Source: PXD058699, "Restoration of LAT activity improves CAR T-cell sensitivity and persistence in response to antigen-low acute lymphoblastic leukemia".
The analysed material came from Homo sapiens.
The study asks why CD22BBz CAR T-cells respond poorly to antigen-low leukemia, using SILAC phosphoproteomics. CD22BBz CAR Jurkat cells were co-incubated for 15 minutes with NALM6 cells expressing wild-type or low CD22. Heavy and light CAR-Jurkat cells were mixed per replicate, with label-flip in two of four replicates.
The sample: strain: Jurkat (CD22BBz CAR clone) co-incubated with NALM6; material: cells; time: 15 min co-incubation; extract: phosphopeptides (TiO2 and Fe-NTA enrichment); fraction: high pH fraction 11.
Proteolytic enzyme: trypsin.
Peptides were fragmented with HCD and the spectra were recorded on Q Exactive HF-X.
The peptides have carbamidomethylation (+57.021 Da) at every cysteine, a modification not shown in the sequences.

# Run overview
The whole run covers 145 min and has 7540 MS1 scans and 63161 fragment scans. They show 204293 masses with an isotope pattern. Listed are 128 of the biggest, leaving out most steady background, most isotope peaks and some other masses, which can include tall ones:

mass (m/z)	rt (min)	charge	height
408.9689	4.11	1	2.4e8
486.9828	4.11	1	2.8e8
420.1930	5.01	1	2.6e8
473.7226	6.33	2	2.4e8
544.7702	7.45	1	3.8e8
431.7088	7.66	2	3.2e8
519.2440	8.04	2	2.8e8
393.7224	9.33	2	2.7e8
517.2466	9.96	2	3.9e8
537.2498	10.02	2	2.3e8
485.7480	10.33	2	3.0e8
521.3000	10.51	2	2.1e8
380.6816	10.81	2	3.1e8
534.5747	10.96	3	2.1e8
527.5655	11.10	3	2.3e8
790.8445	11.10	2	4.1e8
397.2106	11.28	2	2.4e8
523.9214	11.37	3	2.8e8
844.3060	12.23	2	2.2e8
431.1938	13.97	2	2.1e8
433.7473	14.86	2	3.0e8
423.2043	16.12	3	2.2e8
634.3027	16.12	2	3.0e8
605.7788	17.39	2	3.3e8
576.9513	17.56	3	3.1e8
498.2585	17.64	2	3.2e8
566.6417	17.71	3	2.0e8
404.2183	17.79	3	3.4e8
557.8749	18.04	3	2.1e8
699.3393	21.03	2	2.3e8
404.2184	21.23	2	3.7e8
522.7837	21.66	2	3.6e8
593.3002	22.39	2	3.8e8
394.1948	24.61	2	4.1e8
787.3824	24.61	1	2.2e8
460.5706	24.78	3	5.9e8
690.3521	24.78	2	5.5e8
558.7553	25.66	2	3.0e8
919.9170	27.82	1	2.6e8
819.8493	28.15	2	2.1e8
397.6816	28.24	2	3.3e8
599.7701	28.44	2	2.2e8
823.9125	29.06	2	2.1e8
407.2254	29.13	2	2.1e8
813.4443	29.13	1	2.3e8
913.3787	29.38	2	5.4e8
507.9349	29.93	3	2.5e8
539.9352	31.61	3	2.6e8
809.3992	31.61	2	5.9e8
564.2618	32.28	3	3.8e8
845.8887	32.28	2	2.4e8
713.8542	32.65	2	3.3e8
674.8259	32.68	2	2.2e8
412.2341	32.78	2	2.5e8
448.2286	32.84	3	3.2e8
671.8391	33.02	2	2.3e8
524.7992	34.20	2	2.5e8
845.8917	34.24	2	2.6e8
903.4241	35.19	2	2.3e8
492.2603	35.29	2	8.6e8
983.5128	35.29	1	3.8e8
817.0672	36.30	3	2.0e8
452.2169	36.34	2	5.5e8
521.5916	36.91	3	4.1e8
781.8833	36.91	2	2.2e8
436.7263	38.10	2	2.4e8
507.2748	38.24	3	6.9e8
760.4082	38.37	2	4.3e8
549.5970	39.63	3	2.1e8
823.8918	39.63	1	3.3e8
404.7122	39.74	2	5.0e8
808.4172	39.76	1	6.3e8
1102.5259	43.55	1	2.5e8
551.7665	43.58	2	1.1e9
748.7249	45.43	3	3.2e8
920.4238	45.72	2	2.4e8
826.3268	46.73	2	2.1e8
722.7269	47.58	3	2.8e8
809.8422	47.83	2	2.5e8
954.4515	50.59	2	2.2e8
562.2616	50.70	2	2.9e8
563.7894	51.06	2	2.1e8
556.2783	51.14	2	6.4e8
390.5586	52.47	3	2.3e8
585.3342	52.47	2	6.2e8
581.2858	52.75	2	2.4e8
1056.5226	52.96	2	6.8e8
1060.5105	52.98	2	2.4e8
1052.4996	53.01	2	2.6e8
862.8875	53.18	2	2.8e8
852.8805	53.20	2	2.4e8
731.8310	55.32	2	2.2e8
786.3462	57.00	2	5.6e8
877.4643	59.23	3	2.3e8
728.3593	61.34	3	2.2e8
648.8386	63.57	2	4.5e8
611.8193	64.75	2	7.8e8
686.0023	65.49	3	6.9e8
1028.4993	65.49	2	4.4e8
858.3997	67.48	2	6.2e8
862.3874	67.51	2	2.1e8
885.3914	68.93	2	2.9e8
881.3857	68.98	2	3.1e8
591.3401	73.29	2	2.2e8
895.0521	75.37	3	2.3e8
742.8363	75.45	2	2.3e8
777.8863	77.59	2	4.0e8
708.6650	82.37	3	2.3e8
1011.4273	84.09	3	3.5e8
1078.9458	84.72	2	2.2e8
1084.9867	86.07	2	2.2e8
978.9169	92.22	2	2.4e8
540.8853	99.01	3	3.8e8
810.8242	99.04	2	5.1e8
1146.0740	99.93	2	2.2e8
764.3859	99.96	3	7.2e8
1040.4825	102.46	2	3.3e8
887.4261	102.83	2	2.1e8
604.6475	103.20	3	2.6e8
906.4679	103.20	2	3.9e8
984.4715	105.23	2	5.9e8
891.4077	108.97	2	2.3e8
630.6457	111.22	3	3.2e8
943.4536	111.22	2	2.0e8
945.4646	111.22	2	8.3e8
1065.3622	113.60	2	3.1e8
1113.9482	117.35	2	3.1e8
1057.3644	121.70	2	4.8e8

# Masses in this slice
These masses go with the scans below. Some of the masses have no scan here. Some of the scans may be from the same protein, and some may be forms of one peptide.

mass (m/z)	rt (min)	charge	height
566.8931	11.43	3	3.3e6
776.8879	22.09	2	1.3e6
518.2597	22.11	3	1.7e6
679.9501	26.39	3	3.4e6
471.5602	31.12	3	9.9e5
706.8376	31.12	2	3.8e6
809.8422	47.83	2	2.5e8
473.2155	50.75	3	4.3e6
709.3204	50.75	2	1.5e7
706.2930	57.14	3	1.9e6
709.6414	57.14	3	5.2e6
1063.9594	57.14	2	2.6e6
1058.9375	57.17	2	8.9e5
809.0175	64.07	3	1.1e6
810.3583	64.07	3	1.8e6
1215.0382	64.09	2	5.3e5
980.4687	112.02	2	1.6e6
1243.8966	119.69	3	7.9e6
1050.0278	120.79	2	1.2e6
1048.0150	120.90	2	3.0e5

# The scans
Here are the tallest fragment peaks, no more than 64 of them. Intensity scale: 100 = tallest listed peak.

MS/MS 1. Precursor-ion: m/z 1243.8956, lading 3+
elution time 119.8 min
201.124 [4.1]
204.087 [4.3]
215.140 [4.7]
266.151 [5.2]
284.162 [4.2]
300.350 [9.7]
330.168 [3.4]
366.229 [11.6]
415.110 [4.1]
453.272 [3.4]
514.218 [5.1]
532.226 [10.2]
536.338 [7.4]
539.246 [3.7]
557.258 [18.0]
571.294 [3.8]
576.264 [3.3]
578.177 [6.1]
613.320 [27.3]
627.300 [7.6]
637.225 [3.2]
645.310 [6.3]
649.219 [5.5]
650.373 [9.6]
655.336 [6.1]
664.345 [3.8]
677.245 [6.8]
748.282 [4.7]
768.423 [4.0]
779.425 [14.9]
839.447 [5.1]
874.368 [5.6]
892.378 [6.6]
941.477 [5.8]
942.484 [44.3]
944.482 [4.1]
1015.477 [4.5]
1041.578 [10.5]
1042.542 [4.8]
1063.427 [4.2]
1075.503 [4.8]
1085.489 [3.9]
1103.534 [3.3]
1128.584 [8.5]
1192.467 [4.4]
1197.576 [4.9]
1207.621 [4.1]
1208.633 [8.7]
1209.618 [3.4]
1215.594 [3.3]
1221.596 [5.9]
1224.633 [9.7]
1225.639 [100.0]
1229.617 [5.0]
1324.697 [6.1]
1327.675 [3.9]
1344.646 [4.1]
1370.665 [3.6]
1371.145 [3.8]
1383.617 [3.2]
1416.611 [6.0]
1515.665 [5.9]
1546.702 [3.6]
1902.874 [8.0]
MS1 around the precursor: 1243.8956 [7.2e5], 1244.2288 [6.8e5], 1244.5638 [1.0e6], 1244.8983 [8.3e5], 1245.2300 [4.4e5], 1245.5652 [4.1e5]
Ion assignments:
366.229 y3 +SQK(+4)
536.338 y5 +GL
650.373 y6 +N
779.425 y7 +E
942.484 y8 +Y
1128.584 y10 +SV
1225.639 y11 +P
613.320 y11 2+
1324.697 y12 +V
1371.145 y24 2+
215.140 b2 +TL
330.168 b3 +D
532.226 b5 +SD
645.310 b6 +I
892.378 b8 +SC
1215.594 b11 +PLL
1344.646 b12 +E
1546.702 b14 +SD
1207.621 y11-H2O
1208.633 y11-NH3
1370.665 y25-H3PO4 2+
514.218 b5-H2O
627.300 b6-H2O
874.368 b8-H2O
1197.576 b11-H2O
201.124 internal-IS
266.151 internal-VPS-H2O
284.162 internal-VPS
453.272 internal-PLLE
576.264 internal-PSVYE
Top hit: TLDSDISCPLLESDLAYS(ph)DDDVPSVYENGLSQK(+4), probability 85%; else TLDSDISCPLLESDLAY(ph)SDDDVPSVYENGLSQK(+4), probability 5%; else TLDSDISCPLLES(ph)DLAYSDDDVPSVYENGLSQK(+4), probability 5%

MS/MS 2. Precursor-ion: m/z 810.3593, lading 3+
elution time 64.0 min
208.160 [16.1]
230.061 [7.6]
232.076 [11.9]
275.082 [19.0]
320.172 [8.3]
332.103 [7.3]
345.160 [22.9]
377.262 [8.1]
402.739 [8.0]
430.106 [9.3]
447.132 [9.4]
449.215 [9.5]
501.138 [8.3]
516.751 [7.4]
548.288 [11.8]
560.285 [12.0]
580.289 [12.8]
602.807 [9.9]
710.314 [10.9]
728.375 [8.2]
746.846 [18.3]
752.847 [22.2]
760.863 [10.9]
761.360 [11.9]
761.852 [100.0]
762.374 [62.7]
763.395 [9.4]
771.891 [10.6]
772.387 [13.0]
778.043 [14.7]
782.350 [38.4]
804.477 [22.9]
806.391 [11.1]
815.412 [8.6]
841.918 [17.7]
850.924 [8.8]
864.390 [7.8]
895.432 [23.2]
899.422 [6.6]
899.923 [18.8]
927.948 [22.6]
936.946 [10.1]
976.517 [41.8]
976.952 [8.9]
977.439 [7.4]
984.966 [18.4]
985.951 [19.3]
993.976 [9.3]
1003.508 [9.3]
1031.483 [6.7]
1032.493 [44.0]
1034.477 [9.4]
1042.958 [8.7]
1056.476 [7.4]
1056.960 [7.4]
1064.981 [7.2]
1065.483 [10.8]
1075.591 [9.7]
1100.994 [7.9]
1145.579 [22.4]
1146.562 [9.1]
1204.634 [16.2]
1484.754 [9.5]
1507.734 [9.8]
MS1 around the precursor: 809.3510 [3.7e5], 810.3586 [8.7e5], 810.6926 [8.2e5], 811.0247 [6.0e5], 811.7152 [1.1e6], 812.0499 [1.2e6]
Ion assignments:
208.160 y2 +GK(+4)
580.289 y5 +ENE
782.350 y7 +SD
895.432 y8 +I
1032.493 y9 +H
516.751 y9 2+
1145.579 y10 +I
864.390 y15 2+
899.923 y16 2+ +A
1042.958 y19 2+ +NGD
345.160 b3 +IAC
728.375 y13-H3PO4 2+
771.891 y14-H3PO4 2+
815.412 y15-H3PO4 2+
850.924 y16-H3PO4 2+
936.946 y18-H3PO4 2+
993.976 y19-H3PO4 2+
332.103 internal-CNG
447.132 internal-CNGD
772.387 y14-H3PO4 2+ isotope
Top hit: IACNGDASSS(ph)QIIHISDENEGK(+4), probability 90%; else IACNGDASS(ph)SQIIHISDENEGK(+4), probability 10%

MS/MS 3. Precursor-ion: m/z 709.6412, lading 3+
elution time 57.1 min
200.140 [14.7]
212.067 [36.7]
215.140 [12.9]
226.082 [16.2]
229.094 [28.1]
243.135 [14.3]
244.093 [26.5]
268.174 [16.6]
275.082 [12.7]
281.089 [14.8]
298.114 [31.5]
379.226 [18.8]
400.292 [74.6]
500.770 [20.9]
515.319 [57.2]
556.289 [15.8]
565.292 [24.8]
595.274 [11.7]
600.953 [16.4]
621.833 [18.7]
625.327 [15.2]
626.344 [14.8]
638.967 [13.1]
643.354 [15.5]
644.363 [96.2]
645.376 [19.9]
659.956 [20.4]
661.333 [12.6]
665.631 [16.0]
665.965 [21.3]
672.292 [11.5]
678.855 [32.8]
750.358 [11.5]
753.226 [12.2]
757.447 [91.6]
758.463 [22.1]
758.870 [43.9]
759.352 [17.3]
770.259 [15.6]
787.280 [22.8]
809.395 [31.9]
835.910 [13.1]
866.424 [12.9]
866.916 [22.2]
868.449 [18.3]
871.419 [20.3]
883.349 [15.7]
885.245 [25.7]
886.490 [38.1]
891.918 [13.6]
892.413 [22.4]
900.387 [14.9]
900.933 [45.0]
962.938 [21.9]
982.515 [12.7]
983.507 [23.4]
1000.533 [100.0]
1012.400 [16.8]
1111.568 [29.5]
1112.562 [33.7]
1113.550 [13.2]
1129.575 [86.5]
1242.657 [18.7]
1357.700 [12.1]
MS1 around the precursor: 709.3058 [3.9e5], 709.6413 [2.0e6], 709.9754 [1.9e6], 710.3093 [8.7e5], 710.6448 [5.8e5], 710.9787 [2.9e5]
Ion assignments:
400.292 y3 +SR(+6)K(+4)
515.319 y4 +D
644.363 y5 +E
757.447 y6 +L
379.226 y6 2+
886.490 y7 +E
1000.533 y8 +N
500.770 y8 2+
1129.575 y9 +E
565.292 y9 2+
1242.657 y10 +I
621.833 y10 2+
678.855 y11 2+ +N
758.870 y12 2+ +C
809.395 y13 2+ +T
229.094 b2 +NN
982.515 y8-H2O
983.507 y8-NH3
1111.568 y9-H2O
556.289 y9-H2O 2+
750.358 y12-NH3 2+
900.933 y15-H3PO4 2+
212.067 b2-NH3
298.114 b3-H3PO4
787.280 b7-H3PO4
215.140 internal-IE-CO
226.082 internal-EN-H2O
243.135 internal-IE
244.093 internal-EN
275.082 internal-CN
1112.562 y9-H2O isotope
Top hit: NNS(ph)NTCNIENELEDSR(+6)K(+4), probability 99%

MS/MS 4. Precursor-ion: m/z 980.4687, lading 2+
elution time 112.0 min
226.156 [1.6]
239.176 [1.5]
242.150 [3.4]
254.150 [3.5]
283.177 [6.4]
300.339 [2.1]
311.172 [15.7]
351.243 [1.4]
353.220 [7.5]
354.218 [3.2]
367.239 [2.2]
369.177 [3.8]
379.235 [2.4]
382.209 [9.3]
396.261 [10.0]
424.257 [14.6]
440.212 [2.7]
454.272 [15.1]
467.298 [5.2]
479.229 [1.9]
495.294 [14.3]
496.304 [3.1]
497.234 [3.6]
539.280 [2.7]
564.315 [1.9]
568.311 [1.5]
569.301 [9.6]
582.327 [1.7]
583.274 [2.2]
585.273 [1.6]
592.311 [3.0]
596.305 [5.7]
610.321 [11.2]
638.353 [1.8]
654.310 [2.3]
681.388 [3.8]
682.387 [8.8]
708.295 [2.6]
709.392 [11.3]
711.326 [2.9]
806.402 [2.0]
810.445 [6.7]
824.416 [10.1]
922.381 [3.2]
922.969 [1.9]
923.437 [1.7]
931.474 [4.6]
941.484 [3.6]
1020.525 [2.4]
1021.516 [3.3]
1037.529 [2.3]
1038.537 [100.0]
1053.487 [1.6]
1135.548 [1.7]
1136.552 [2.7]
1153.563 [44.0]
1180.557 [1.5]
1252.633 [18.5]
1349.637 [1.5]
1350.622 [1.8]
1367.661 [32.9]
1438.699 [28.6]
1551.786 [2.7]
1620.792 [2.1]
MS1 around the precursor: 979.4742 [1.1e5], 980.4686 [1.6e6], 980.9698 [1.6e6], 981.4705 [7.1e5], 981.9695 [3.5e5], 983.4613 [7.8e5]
Ion assignments:
367.239 y3 +SVR(+6)
454.272 y4 +S
569.301 y5 +D
682.387 y6 +L
810.445 y7 +Q
941.484 y8 +M
1038.537 y9 +P
1153.563 y10 +D
1252.633 y11 +V
1367.661 y12 +D
1438.699 y13 +A
1551.786 y14 +L
242.150 b3 +IGA
708.295 b7
1020.525 y9-H2O
1021.516 y9-NH3
1135.548 y10-H2O
1350.622 y12-NH3
1620.792 y15-H3PO4
311.172 b4-H3PO4
424.257 b5-H3PO4
495.294 b6-H3PO4
610.321 b7-H3PO4
709.392 b8-H3PO4
824.416 b9-H3PO4
931.474 p-H3PO4 2+
585.273 internal-PMQLD
Top hit: IGAS(ph)LADVDPMQLDSSVR(+6), probability 99%

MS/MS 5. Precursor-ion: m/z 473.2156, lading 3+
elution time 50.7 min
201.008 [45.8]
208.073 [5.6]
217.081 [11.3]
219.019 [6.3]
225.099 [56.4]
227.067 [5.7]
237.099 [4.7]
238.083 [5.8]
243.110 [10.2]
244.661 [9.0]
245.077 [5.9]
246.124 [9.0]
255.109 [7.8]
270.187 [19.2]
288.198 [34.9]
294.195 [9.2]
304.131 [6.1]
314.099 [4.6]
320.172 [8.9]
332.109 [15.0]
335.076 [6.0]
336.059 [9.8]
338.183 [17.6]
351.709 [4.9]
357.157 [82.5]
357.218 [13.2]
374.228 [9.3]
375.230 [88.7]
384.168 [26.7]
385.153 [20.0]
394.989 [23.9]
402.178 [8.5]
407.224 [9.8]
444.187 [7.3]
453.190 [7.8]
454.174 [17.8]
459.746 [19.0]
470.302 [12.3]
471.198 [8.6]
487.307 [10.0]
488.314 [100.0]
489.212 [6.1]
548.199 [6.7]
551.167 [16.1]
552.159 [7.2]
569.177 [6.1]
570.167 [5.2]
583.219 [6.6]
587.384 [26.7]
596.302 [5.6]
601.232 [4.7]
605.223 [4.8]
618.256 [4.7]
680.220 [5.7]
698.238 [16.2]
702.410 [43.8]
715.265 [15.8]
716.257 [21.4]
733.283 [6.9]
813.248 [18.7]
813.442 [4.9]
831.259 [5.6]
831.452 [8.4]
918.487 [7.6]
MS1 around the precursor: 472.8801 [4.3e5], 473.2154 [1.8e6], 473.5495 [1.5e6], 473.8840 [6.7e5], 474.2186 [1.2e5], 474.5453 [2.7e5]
Ion assignments:
288.198 y2 +HK(+4)
375.230 y3 +S
488.314 y4 +I
244.661 y4 2+
587.384 y5 +V
294.195 y5 2+
702.410 y6 +D
351.709 y6 2+
831.452 y7 +E
918.487 y8 +S
459.746 y8 2+
831.259 b7
270.187 y2-H2O
357.218 y3-H2O
470.302 y4-H2O
813.442 y7-H2O
407.224 y7-H2O 2+
596.302 y11-H3PO4 2+
255.109 b3-H3PO4
335.076 b3-H2O
336.059 b3-NH3
402.178 b4-H3PO4
489.212 b5-H3PO4
569.177 b5-H2O
618.256 b6-H3PO4
733.283 b7-H3PO4
813.248 b7-H2O
217.081 internal-SE
225.099 internal-SH
227.067 internal-ED-H2O
245.077 internal-ED
314.099 internal-SED-H2O
320.172 internal-ISH-H2O
332.109 internal-SED
338.183 internal-ISH
Top hit: QGS(ph)FSEDVISHK(+4), probability 99%

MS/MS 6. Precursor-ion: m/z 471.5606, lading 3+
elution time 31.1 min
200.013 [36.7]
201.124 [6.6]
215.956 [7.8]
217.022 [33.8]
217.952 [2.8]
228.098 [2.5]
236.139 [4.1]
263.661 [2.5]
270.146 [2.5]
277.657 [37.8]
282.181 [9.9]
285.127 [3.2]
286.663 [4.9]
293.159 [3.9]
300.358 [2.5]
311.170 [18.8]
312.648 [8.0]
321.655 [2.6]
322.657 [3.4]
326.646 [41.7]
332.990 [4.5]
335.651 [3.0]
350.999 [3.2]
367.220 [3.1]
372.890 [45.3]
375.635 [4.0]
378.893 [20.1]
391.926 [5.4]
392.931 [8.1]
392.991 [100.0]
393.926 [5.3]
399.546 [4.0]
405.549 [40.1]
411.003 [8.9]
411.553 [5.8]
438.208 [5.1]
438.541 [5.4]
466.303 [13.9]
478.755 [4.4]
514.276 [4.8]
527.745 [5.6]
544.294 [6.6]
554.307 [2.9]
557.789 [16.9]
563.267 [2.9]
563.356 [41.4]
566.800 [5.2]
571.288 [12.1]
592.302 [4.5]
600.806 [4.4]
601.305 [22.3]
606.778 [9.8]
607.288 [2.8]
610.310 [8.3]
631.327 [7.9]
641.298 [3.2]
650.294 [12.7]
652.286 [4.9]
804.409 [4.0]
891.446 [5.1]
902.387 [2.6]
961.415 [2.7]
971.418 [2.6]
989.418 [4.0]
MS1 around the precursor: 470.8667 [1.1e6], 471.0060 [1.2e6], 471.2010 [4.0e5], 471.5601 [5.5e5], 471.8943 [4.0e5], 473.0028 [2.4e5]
Ion assignments:
311.170 y2 +CK(+4)
571.288 y4 +PY
527.745 y8 2+
563.267 y9 2+ +A
606.778 y10 2+ +S
650.294 y11 2+ +S
201.124 b2 +LS
293.159 y2-H2O
478.755 y8-H3PO4 2+
514.276 y9-H3PO4 2+
557.789 y10-H3PO4 2+
601.305 y11-H3PO4 2+
641.298 y11-H2O 2+
270.146 b3-H2O
Top hit: LSSAGPR(+6)S(ph)PYCK(+4), probability 99%

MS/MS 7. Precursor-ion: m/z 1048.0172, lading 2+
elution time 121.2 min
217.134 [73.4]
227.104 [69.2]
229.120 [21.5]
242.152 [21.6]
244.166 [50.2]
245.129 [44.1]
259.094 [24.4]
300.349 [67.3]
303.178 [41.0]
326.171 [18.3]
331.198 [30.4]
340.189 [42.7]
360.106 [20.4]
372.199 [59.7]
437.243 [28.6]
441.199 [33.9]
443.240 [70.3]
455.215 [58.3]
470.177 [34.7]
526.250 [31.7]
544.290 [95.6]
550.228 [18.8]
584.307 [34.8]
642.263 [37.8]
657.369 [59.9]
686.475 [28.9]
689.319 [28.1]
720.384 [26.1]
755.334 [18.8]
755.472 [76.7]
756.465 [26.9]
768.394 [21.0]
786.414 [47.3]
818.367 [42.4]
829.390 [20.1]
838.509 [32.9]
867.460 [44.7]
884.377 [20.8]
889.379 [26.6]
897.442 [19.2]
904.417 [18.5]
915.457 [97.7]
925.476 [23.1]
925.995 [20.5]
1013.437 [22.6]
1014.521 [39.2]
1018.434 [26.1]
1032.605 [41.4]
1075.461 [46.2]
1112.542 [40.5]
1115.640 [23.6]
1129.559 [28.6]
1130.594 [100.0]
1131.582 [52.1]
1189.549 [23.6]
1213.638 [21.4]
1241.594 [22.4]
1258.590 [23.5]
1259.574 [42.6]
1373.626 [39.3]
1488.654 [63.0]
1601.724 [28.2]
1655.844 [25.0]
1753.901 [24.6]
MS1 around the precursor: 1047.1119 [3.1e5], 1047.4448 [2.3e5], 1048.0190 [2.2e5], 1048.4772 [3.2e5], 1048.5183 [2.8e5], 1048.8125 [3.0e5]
Ion assignments:
244.166 y2 +PK
331.198 y3 +S
755.472 y7
1130.594 y10 +PPT(ph)
245.129 b2 +FP
584.307 b5 +PEI
838.509 y8-H3PO4
1032.605 y10-H3PO4
1213.638 y11-H3PO4
1655.844 y15-H3PO4
867.460 b8-H3PO4
1753.901 b16-H3PO4
217.134 a2
340.189 internal-PEI
437.243 internal-PPEI
Top hit: FPPEITVT(ph)PPT(ph)PTLLSPK, probability 60%; else FPPEIT(ph)VTPPT(ph)PTLLSPK, probability 30%

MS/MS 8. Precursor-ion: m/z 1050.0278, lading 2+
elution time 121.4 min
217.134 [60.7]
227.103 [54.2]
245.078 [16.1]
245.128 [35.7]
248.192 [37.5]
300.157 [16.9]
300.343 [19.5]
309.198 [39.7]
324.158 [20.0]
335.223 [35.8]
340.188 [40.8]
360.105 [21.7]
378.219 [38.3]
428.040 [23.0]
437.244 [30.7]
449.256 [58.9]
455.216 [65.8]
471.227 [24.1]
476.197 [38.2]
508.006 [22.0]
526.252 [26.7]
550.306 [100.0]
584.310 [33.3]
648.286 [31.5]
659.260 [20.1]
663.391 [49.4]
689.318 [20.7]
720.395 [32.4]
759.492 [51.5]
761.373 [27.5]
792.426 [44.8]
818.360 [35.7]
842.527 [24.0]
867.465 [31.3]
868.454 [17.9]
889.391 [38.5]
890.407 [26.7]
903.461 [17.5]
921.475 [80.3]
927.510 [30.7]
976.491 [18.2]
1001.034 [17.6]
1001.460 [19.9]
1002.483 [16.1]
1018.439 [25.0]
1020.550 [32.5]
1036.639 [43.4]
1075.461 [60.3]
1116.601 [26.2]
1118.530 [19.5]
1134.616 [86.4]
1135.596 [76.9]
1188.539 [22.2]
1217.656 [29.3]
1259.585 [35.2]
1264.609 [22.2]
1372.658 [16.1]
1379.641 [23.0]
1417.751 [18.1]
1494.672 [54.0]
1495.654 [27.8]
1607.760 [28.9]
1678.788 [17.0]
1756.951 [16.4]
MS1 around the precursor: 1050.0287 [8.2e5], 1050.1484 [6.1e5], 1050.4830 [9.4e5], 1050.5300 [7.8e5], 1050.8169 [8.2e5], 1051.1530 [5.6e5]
Ion assignments:
248.192 y2 +PK(+4)
335.223 y3 +S
759.492 y7
1134.616 y10 +PPT(ph)
976.491 y17 2+
245.128 b2 +FP
471.227 b4 +PE
584.310 b5 +I
842.527 y8-H3PO4
1036.639 y10-H3PO4
1116.601 y10-H2O
1217.656 y11-H3PO4
1417.751 y13-H3PO4
1756.951 y16-H3PO4
927.510 y17-H3PO4 2+
867.465 b8-H3PO4
217.134 a2
1001.034 p-H3PO4 2+
324.158 internal-PPE
340.188 internal-PEI
437.244 internal-PPEI
Top hit: FPPEITVT(ph)PPT(ph)PTLLSPK(+4), probability 75%; else FPPEIT(ph)VTPPT(ph)PTLLSPK(+4), probability 20%

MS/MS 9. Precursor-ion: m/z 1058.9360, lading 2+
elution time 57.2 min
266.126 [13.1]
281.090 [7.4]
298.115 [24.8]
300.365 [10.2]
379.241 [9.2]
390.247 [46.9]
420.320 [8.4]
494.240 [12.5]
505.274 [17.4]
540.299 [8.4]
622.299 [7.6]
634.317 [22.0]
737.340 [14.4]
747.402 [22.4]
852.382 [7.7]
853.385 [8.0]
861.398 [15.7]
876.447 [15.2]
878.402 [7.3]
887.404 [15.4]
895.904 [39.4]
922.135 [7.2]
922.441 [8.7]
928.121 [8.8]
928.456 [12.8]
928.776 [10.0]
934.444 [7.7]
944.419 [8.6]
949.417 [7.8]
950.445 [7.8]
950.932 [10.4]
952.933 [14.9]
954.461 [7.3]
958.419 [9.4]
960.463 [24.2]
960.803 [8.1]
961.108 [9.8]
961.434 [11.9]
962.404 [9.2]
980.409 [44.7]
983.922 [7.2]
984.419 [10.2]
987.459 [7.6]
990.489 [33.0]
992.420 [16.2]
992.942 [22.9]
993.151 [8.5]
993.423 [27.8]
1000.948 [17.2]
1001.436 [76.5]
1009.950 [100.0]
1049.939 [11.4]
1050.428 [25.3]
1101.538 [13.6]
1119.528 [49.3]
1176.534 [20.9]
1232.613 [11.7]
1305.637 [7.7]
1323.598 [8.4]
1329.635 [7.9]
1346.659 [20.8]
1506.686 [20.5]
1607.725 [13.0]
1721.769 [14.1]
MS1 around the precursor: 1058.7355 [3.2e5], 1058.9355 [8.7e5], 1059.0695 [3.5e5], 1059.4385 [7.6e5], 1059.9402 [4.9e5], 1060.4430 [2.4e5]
Compared with scan 3, the neutral mass is about 10.04 Da lighter. Shifted by that mass: scan 3's y3 to 390.247, y4 to 505.274, y5 to 634.317, y6 to 747.402, y7 to 876.447.
Ion assignments:
390.247 y3 +SRK
505.274 y4 +D
634.317 y5 +E
747.402 y6 +L
876.447 y7 +E
990.489 y8 +N
1119.528 y9 +E
1232.613 y10 +I
1346.659 y11 +N
1506.686 y12 +C
1607.725 y13 +T
1721.769 y14 +N
861.398 y14 2+
1329.635 y11-NH3
852.382 y14-H2O 2+
895.904 y15-H3PO4 2+
952.933 y16-H3PO4 2+
298.115 b3-H3PO4
1009.950 p-H3PO4 2+
1049.939 p-H2O 2+
1050.428 p-NH3 2+
Top hit: NNS(ph)NTCNIENELEDSRK, probability 99%

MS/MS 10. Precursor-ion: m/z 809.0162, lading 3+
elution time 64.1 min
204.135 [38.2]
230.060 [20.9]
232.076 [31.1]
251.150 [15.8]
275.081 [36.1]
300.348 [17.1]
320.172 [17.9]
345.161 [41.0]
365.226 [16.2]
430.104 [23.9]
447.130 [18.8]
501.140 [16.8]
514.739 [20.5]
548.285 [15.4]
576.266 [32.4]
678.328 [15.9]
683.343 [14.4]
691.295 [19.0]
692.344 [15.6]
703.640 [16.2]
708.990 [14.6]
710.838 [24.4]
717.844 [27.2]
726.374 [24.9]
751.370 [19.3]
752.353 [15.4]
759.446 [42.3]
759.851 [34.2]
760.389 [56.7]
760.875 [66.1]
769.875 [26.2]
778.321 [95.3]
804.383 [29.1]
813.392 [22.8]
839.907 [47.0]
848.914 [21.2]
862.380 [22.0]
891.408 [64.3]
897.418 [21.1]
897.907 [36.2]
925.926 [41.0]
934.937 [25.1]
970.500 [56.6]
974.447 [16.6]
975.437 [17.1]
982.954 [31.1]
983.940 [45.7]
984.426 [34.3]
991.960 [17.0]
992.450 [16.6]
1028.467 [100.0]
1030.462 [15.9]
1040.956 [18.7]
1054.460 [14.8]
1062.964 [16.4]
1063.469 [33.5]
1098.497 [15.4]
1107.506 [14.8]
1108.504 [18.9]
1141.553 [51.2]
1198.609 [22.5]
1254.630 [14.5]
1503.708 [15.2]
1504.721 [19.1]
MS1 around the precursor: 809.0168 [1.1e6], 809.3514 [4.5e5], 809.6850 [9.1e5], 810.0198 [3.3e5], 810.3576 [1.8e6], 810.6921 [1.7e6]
Relative to scan 2, this peptide measures about 4.03 Da lighter. Recurring here: scan 2's b3. Shifted by that mass: scan 2's y2 to 204.135, y5 to 576.266, y7 to 778.321, y8 to 891.408, y9 to 1028.467.
Ion assignments:
204.135 y2 +GK
576.266 y5 +ENE
691.295 y6 +D
778.321 y7 +S
891.408 y8 +I
1028.467 y9 +H
514.739 y9 2+
1141.553 y10 +I
1254.630 y11 +I
862.380 y15 2+
897.907 y16 2+ +A
983.940 y18 2+ +GD
1040.956 y19 2+ +N
345.161 b3 +IAC
683.343 y12-NH3 2+
726.374 y13-H3PO4 2+
769.875 y14-H3PO4 2+
813.392 y15-H3PO4 2+
848.914 y16-H3PO4 2+
934.937 y18-H3PO4 2+
991.960 y19-H3PO4 2+
1107.506 y21-H3PO4 2+
232.076 internal-AC
251.150 internal-IH
275.081 internal-CN
447.130 internal-CNGD
Top hit: IACNGDASSS(ph)QIIHISDENEGK, probability 60%; else IACNGDASS(ph)SQIIHISDENEGK, probability 30%; else IACNGDAS(ph)SSQIIHISDENEGK, probability 5%

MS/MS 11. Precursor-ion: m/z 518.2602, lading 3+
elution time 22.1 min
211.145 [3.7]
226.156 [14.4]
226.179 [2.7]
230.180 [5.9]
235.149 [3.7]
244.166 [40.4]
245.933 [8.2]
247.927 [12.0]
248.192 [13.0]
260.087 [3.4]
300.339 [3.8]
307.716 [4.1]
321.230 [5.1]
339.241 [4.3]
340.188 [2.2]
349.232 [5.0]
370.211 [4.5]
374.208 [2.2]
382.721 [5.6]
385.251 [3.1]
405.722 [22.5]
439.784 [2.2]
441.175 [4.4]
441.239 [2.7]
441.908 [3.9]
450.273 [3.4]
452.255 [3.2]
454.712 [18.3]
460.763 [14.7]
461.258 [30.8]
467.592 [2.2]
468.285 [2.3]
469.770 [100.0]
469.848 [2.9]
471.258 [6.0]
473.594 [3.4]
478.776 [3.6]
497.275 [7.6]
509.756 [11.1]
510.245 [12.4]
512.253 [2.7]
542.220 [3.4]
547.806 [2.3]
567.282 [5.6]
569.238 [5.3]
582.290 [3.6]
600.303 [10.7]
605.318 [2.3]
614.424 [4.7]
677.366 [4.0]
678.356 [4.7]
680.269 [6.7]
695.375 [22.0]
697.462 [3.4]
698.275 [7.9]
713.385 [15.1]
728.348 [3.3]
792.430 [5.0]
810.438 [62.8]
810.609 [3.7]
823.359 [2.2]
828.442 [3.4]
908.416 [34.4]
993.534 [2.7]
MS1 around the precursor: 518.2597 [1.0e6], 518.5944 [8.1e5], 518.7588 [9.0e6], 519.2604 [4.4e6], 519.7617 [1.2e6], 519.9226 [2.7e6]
Ion assignments:
248.192 y2 +PK(+4)
385.251 y3 +H
614.424 y5 +PK(+4)
307.716 y5 2+
993.534 y8 +PTT(ph)
497.275 y8 2+
605.318 y10 2+ +DT
230.180 y2-H2O
697.462 y6-H3PO4
349.232 y6-H3PO4 2+
441.175 b5-H2O
542.220 b6-H2O
512.253 p-H2O 3+
Top hit: QASGDTPTT(ph)PK(+4)HPK(+4), probability 75%; else something unlisted, probability 25%

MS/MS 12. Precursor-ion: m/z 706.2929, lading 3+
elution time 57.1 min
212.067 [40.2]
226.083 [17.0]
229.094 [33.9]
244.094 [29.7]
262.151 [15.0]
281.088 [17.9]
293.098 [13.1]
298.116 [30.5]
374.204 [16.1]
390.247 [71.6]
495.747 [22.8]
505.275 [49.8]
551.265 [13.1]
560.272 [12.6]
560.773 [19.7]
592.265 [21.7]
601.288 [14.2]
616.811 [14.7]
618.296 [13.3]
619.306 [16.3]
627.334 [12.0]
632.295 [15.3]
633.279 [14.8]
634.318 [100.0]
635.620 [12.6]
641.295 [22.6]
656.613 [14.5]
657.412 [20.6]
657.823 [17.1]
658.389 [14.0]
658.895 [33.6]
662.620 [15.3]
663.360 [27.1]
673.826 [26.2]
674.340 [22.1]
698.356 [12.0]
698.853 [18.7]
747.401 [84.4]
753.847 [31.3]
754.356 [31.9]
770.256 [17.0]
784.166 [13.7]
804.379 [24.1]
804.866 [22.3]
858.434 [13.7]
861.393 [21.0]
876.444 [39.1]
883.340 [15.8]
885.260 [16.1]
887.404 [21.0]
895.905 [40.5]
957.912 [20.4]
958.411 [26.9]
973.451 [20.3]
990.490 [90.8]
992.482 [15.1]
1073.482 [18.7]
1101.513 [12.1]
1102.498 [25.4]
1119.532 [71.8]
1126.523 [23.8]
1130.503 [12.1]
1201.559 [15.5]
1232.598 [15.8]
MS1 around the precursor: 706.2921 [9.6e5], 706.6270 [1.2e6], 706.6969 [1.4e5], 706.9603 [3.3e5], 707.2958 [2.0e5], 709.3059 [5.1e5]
Same neutral mass as scan 9, in a different charge state and at about the same time. The peaks in common include scan 9's y3, y4, y5, y6, y7, y8, y9 and y14 2+.
Ion assignments:
390.247 y3 +SRK
505.275 y4 +D
634.318 y5 +E
747.401 y6 +L
374.204 y6 2+
876.444 y7 +E
990.490 y8 +N
495.747 y8 2+
1119.532 y9 +E
560.272 y9 2+
616.811 y10 2+ +I
673.826 y11 2+ +N
753.847 y12 2+ +C
804.379 y13 2+ +T
861.393 y14 2+ +N
229.094 b2 +NN
885.260 b7
858.434 y7-H2O
973.451 y8-NH3
1101.513 y9-H2O
1102.498 y9-NH3
551.265 y9-H2O 2+
895.905 y15-H3PO4 2+
212.067 b2-NH3
298.116 b3-H3PO4
226.083 internal-EN-H2O
244.094 internal-EN
754.356 y12 2+ isotope
Top hit: NNS(ph)NTCNIENELEDSRK, probability 98%

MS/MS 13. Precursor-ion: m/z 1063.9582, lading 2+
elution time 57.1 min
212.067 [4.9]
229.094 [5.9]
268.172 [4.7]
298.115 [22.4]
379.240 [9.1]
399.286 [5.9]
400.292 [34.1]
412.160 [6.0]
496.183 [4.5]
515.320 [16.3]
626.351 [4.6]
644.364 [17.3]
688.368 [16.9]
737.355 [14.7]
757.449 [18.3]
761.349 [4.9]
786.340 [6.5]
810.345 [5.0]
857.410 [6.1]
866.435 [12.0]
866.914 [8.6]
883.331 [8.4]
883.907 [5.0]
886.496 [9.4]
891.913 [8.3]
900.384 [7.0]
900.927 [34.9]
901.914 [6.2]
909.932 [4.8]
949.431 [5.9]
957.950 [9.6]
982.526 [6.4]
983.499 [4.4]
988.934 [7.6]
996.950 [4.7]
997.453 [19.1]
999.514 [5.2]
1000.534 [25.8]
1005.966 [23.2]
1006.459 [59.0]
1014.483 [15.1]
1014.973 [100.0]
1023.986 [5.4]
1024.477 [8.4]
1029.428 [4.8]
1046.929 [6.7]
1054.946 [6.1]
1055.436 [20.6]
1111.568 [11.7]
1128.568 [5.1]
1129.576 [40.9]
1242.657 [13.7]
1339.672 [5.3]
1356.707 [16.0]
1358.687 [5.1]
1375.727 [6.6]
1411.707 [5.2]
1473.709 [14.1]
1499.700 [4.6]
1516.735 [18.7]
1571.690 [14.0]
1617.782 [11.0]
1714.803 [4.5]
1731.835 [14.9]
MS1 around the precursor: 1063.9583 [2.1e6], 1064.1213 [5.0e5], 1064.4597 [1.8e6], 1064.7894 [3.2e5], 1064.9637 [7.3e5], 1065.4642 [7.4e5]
Same neutral mass as scan 3, in a different charge state and at about the same time. Recurring here: scan 3's y3, y4, y5, y6, y7, y8, y9 and y10.
Ion assignments:
400.292 y3 +SR(+6)K(+4)
515.320 y4 +D
644.364 y5 +E
757.449 y6 +L
886.496 y7 +E
1000.534 y8 +N
1129.576 y9 +E
1242.657 y10 +I
1356.707 y11 +N
1516.735 y12 +C
1617.782 y13 +T
1731.835 y14 +N
229.094 b2 +NN
626.351 y5-H2O
982.526 y8-H2O
983.499 y8-NH3
1111.568 y9-H2O
1339.672 y11-NH3
1499.700 y12-NH3
1714.803 y14-NH3
857.410 y14-H2O 2+
900.927 y15-H3PO4 2+
957.950 y16-H3PO4 2+
212.067 b2-NH3
298.115 b3-H3PO4
412.160 b4-H3PO4
1014.973 p-H3PO4 2+
1054.946 p-H2O 2+
Top hit: NNS(ph)NTCNIENELEDSR(+6)K(+4), probability 99%

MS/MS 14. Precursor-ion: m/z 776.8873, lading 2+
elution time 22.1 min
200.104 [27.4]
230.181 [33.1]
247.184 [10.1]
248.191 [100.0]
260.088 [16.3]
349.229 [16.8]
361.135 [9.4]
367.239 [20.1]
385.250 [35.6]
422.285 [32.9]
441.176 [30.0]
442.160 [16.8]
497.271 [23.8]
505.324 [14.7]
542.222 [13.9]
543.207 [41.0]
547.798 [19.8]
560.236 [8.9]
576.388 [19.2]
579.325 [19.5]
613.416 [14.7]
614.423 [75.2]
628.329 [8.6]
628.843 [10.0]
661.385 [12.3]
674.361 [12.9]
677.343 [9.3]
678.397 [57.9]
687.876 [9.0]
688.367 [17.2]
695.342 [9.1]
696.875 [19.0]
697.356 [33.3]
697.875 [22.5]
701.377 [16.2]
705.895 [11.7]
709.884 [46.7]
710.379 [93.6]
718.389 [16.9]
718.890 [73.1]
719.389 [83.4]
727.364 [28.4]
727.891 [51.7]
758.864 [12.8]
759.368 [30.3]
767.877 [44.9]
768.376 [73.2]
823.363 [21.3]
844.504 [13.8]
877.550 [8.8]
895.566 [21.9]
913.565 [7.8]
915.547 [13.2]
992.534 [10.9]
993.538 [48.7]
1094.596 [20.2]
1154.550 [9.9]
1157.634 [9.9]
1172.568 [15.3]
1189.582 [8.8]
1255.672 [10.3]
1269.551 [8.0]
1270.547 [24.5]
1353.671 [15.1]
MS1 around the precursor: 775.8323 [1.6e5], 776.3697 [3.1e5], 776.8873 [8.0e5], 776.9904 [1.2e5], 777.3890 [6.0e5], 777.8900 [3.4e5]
Ion assignments:
248.191 y2 +PK(+4)
385.250 y3 +H
614.423 y5 +PK(+4)
993.538 y8 +PTT(ph)
497.271 y8 2+
1094.596 y9 +T
547.798 y9 2+
1353.671 y12 +SGD
677.343 y12 2+
200.104 b2 +QA
560.236 b6
230.181 y2-H2O
367.239 y3-H2O
895.566 y8-H3PO4
441.176 b5-H2O
442.160 b5-NH3
542.222 b6-H2O
543.207 b6-NH3
727.891 p-H3PO4 2+
767.877 p-H2O 2+
768.376 p-NH3 2+
260.088 internal-SGD
361.135 internal-SGDT
Top hit: QASGDTPTT(ph)PK(+4)HPK(+4), probability 70%; else QASGDTPT(ph)TPK(+4)HPK(+4), probability 5%; else something unlisted, probability 25%

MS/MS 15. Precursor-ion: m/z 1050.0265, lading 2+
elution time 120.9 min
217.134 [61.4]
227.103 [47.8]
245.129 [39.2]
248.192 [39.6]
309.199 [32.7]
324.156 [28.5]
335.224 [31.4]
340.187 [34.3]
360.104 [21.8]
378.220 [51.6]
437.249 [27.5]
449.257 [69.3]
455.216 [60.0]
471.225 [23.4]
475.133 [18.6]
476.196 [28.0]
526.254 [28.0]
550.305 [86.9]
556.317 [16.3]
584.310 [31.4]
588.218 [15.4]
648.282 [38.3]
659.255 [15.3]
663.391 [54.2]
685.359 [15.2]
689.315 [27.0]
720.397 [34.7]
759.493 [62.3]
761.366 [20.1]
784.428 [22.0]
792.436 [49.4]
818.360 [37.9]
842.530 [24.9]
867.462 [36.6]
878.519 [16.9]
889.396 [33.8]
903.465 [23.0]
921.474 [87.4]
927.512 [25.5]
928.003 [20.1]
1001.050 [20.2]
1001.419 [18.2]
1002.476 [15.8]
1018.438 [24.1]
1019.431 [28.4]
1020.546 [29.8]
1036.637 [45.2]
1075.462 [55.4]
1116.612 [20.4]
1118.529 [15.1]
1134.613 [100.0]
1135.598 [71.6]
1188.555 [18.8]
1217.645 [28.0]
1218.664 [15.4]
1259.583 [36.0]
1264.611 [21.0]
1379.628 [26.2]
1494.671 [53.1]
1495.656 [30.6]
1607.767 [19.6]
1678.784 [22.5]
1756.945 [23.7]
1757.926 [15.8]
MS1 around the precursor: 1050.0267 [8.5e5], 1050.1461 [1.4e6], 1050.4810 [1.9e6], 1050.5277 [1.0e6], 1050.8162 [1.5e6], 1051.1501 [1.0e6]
Ion assignments:
248.192 y2 +PK(+4)
335.224 y3 +S
759.493 y7
1134.613 y10 +PPT(ph)
245.129 b2 +FP
471.225 b4 +PE
584.310 b5 +I
685.359 b6 +T
784.428 b7 +V
842.530 y8-H3PO4
1036.637 y10-H3PO4
1116.612 y10-H2O
1217.645 y11-H3PO4
1756.945 y16-H3PO4
927.512 y17-H3PO4 2+
867.462 b8-H3PO4
217.134 a2
556.317 a5
324.156 internal-PPE
340.187 internal-PEI
Top hit: FPPEITVT(ph)PPT(ph)PTLLSPK(+4), probability 95%

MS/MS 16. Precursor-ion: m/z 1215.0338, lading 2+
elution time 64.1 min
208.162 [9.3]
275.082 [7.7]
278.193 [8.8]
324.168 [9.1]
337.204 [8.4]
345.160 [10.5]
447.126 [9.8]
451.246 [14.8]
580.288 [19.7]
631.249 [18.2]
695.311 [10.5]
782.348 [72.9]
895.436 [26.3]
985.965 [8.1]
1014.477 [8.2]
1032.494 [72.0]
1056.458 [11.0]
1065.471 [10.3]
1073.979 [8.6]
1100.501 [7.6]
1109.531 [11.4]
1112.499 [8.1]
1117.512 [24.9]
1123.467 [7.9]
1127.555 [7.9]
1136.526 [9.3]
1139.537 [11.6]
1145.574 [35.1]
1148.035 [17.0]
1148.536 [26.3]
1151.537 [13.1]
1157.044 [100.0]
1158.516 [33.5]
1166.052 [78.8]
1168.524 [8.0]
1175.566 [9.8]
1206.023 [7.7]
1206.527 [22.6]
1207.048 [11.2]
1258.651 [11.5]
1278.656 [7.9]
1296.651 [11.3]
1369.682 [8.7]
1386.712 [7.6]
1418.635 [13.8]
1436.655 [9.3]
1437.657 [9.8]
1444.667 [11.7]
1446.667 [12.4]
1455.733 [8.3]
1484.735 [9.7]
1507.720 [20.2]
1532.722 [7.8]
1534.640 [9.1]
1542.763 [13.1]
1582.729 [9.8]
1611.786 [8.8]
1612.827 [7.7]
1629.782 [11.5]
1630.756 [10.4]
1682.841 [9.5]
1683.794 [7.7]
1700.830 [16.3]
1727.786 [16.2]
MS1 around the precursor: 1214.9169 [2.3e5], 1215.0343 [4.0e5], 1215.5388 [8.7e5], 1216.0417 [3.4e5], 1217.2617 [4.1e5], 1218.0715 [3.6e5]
The same neutral mass as scan 2, at another charge and at about the same time. Recurring here: scan 2's b3, y2, y5, y7, y8, y9 and y10.
Ion assignments:
208.162 y2 +GK(+4)
337.204 y3 +E
451.246 y4 +N
580.288 y5 +E
695.311 y6 +D
782.348 y7 +S
895.436 y8 +I
1032.494 y9 +H
1145.574 y10 +I
1258.651 y11 +I
1386.712 y12 +Q
1727.786 y15 +SSS(ph)
345.160 b3 +IAC
631.249 b6 +NGD
1534.640 b14
1014.477 y9-H2O
1127.555 y10-H2O
1369.682 y12-NH3
1455.733 y13-H3PO4
1542.763 y14-H3PO4
1629.782 y15-H3PO4
1700.830 y16-H3PO4
1073.979 y20-H3PO4 2+
1436.655 b14-H3PO4
1166.052 p-H3PO4 2+
1206.023 p-H2O 2+
1206.527 p-NH3 2+
275.082 internal-CN
1437.657 b14-H3PO4 isotope
Top hit: IACNGDASSS(ph)QIIHISDENEGK(+4), probability 80%; else IACNGDASS(ph)SQIIHISDENEGK(+4), probability 10%

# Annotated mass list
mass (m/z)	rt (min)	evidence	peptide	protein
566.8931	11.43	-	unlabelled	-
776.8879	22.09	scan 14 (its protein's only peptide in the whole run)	QASGDTPTT(ph)PK(+4)HPK(+4) (uncertain)	CABIN1, if the peptide is right (rests on one peptide)
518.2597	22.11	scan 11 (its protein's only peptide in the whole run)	QASGDTPTT(ph)PK(+4)HPK(+4) (uncertain)	CABIN1, if the peptide is right (rests on one peptide)
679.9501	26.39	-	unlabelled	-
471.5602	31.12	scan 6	LSSAGPR(+6)S(ph)PYCK(+4)	ATAD2
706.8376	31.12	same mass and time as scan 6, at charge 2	LSSAGPR(+6)S(ph)PYCK(+4)	ATAD2
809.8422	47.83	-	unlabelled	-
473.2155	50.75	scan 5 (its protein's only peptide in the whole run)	QGS(ph)FSEDVISHK(+4)	MACF1 (rests on one peptide)
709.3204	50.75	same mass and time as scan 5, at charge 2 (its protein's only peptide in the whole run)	QGS(ph)FSEDVISHK(+4)	MACF1 (rests on one peptide)
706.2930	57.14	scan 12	NNS(ph)NTCNIENELEDSRK	ATAD2
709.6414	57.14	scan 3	NNS(ph)NTCNIENELEDSR(+6)K(+4)	ATAD2
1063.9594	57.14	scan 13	NNS(ph)NTCNIENELEDSR(+6)K(+4)	ATAD2
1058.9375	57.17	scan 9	NNS(ph)NTCNIENELEDSRK	ATAD2
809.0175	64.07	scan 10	IACNGDASSS(ph)QIIHISDENEGK (site uncertain)	ATAD2
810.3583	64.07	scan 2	IACNGDASSS(ph)QIIHISDENEGK(+4) (site uncertain)	ATAD2
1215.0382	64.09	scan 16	IACNGDASSS(ph)QIIHISDENEGK(+4) (site uncertain)	ATAD2
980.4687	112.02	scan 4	IGAS(ph)LADVDPMQLDSSVR(+6)	ATAD2
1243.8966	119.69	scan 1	TLDSDISCPLLESDLAYS(ph)DDDVPSVYENGLSQK(+4) (site uncertain)	ATAD2
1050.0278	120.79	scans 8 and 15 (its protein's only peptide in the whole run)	FPPEITVT(ph)PPT(ph)PTLLSPK(+4)	CABIN1 (rests on one peptide)
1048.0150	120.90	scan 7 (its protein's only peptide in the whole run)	FPPEITVT(ph)PPT(ph)PTLLSPK (site uncertain)	CABIN1 (rests on one peptide)

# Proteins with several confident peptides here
- Scans 1, 2, 3, 4, 6, 9, 10, 12, 13 and 16: 5 peptides of ATPase family AAA domain-containing protein 2 (ATAD2, Q6PL18). These scans cover residues 335-346, 407-424, 734-766, 1241-1257 and 1268-1289 of its 1390 residues.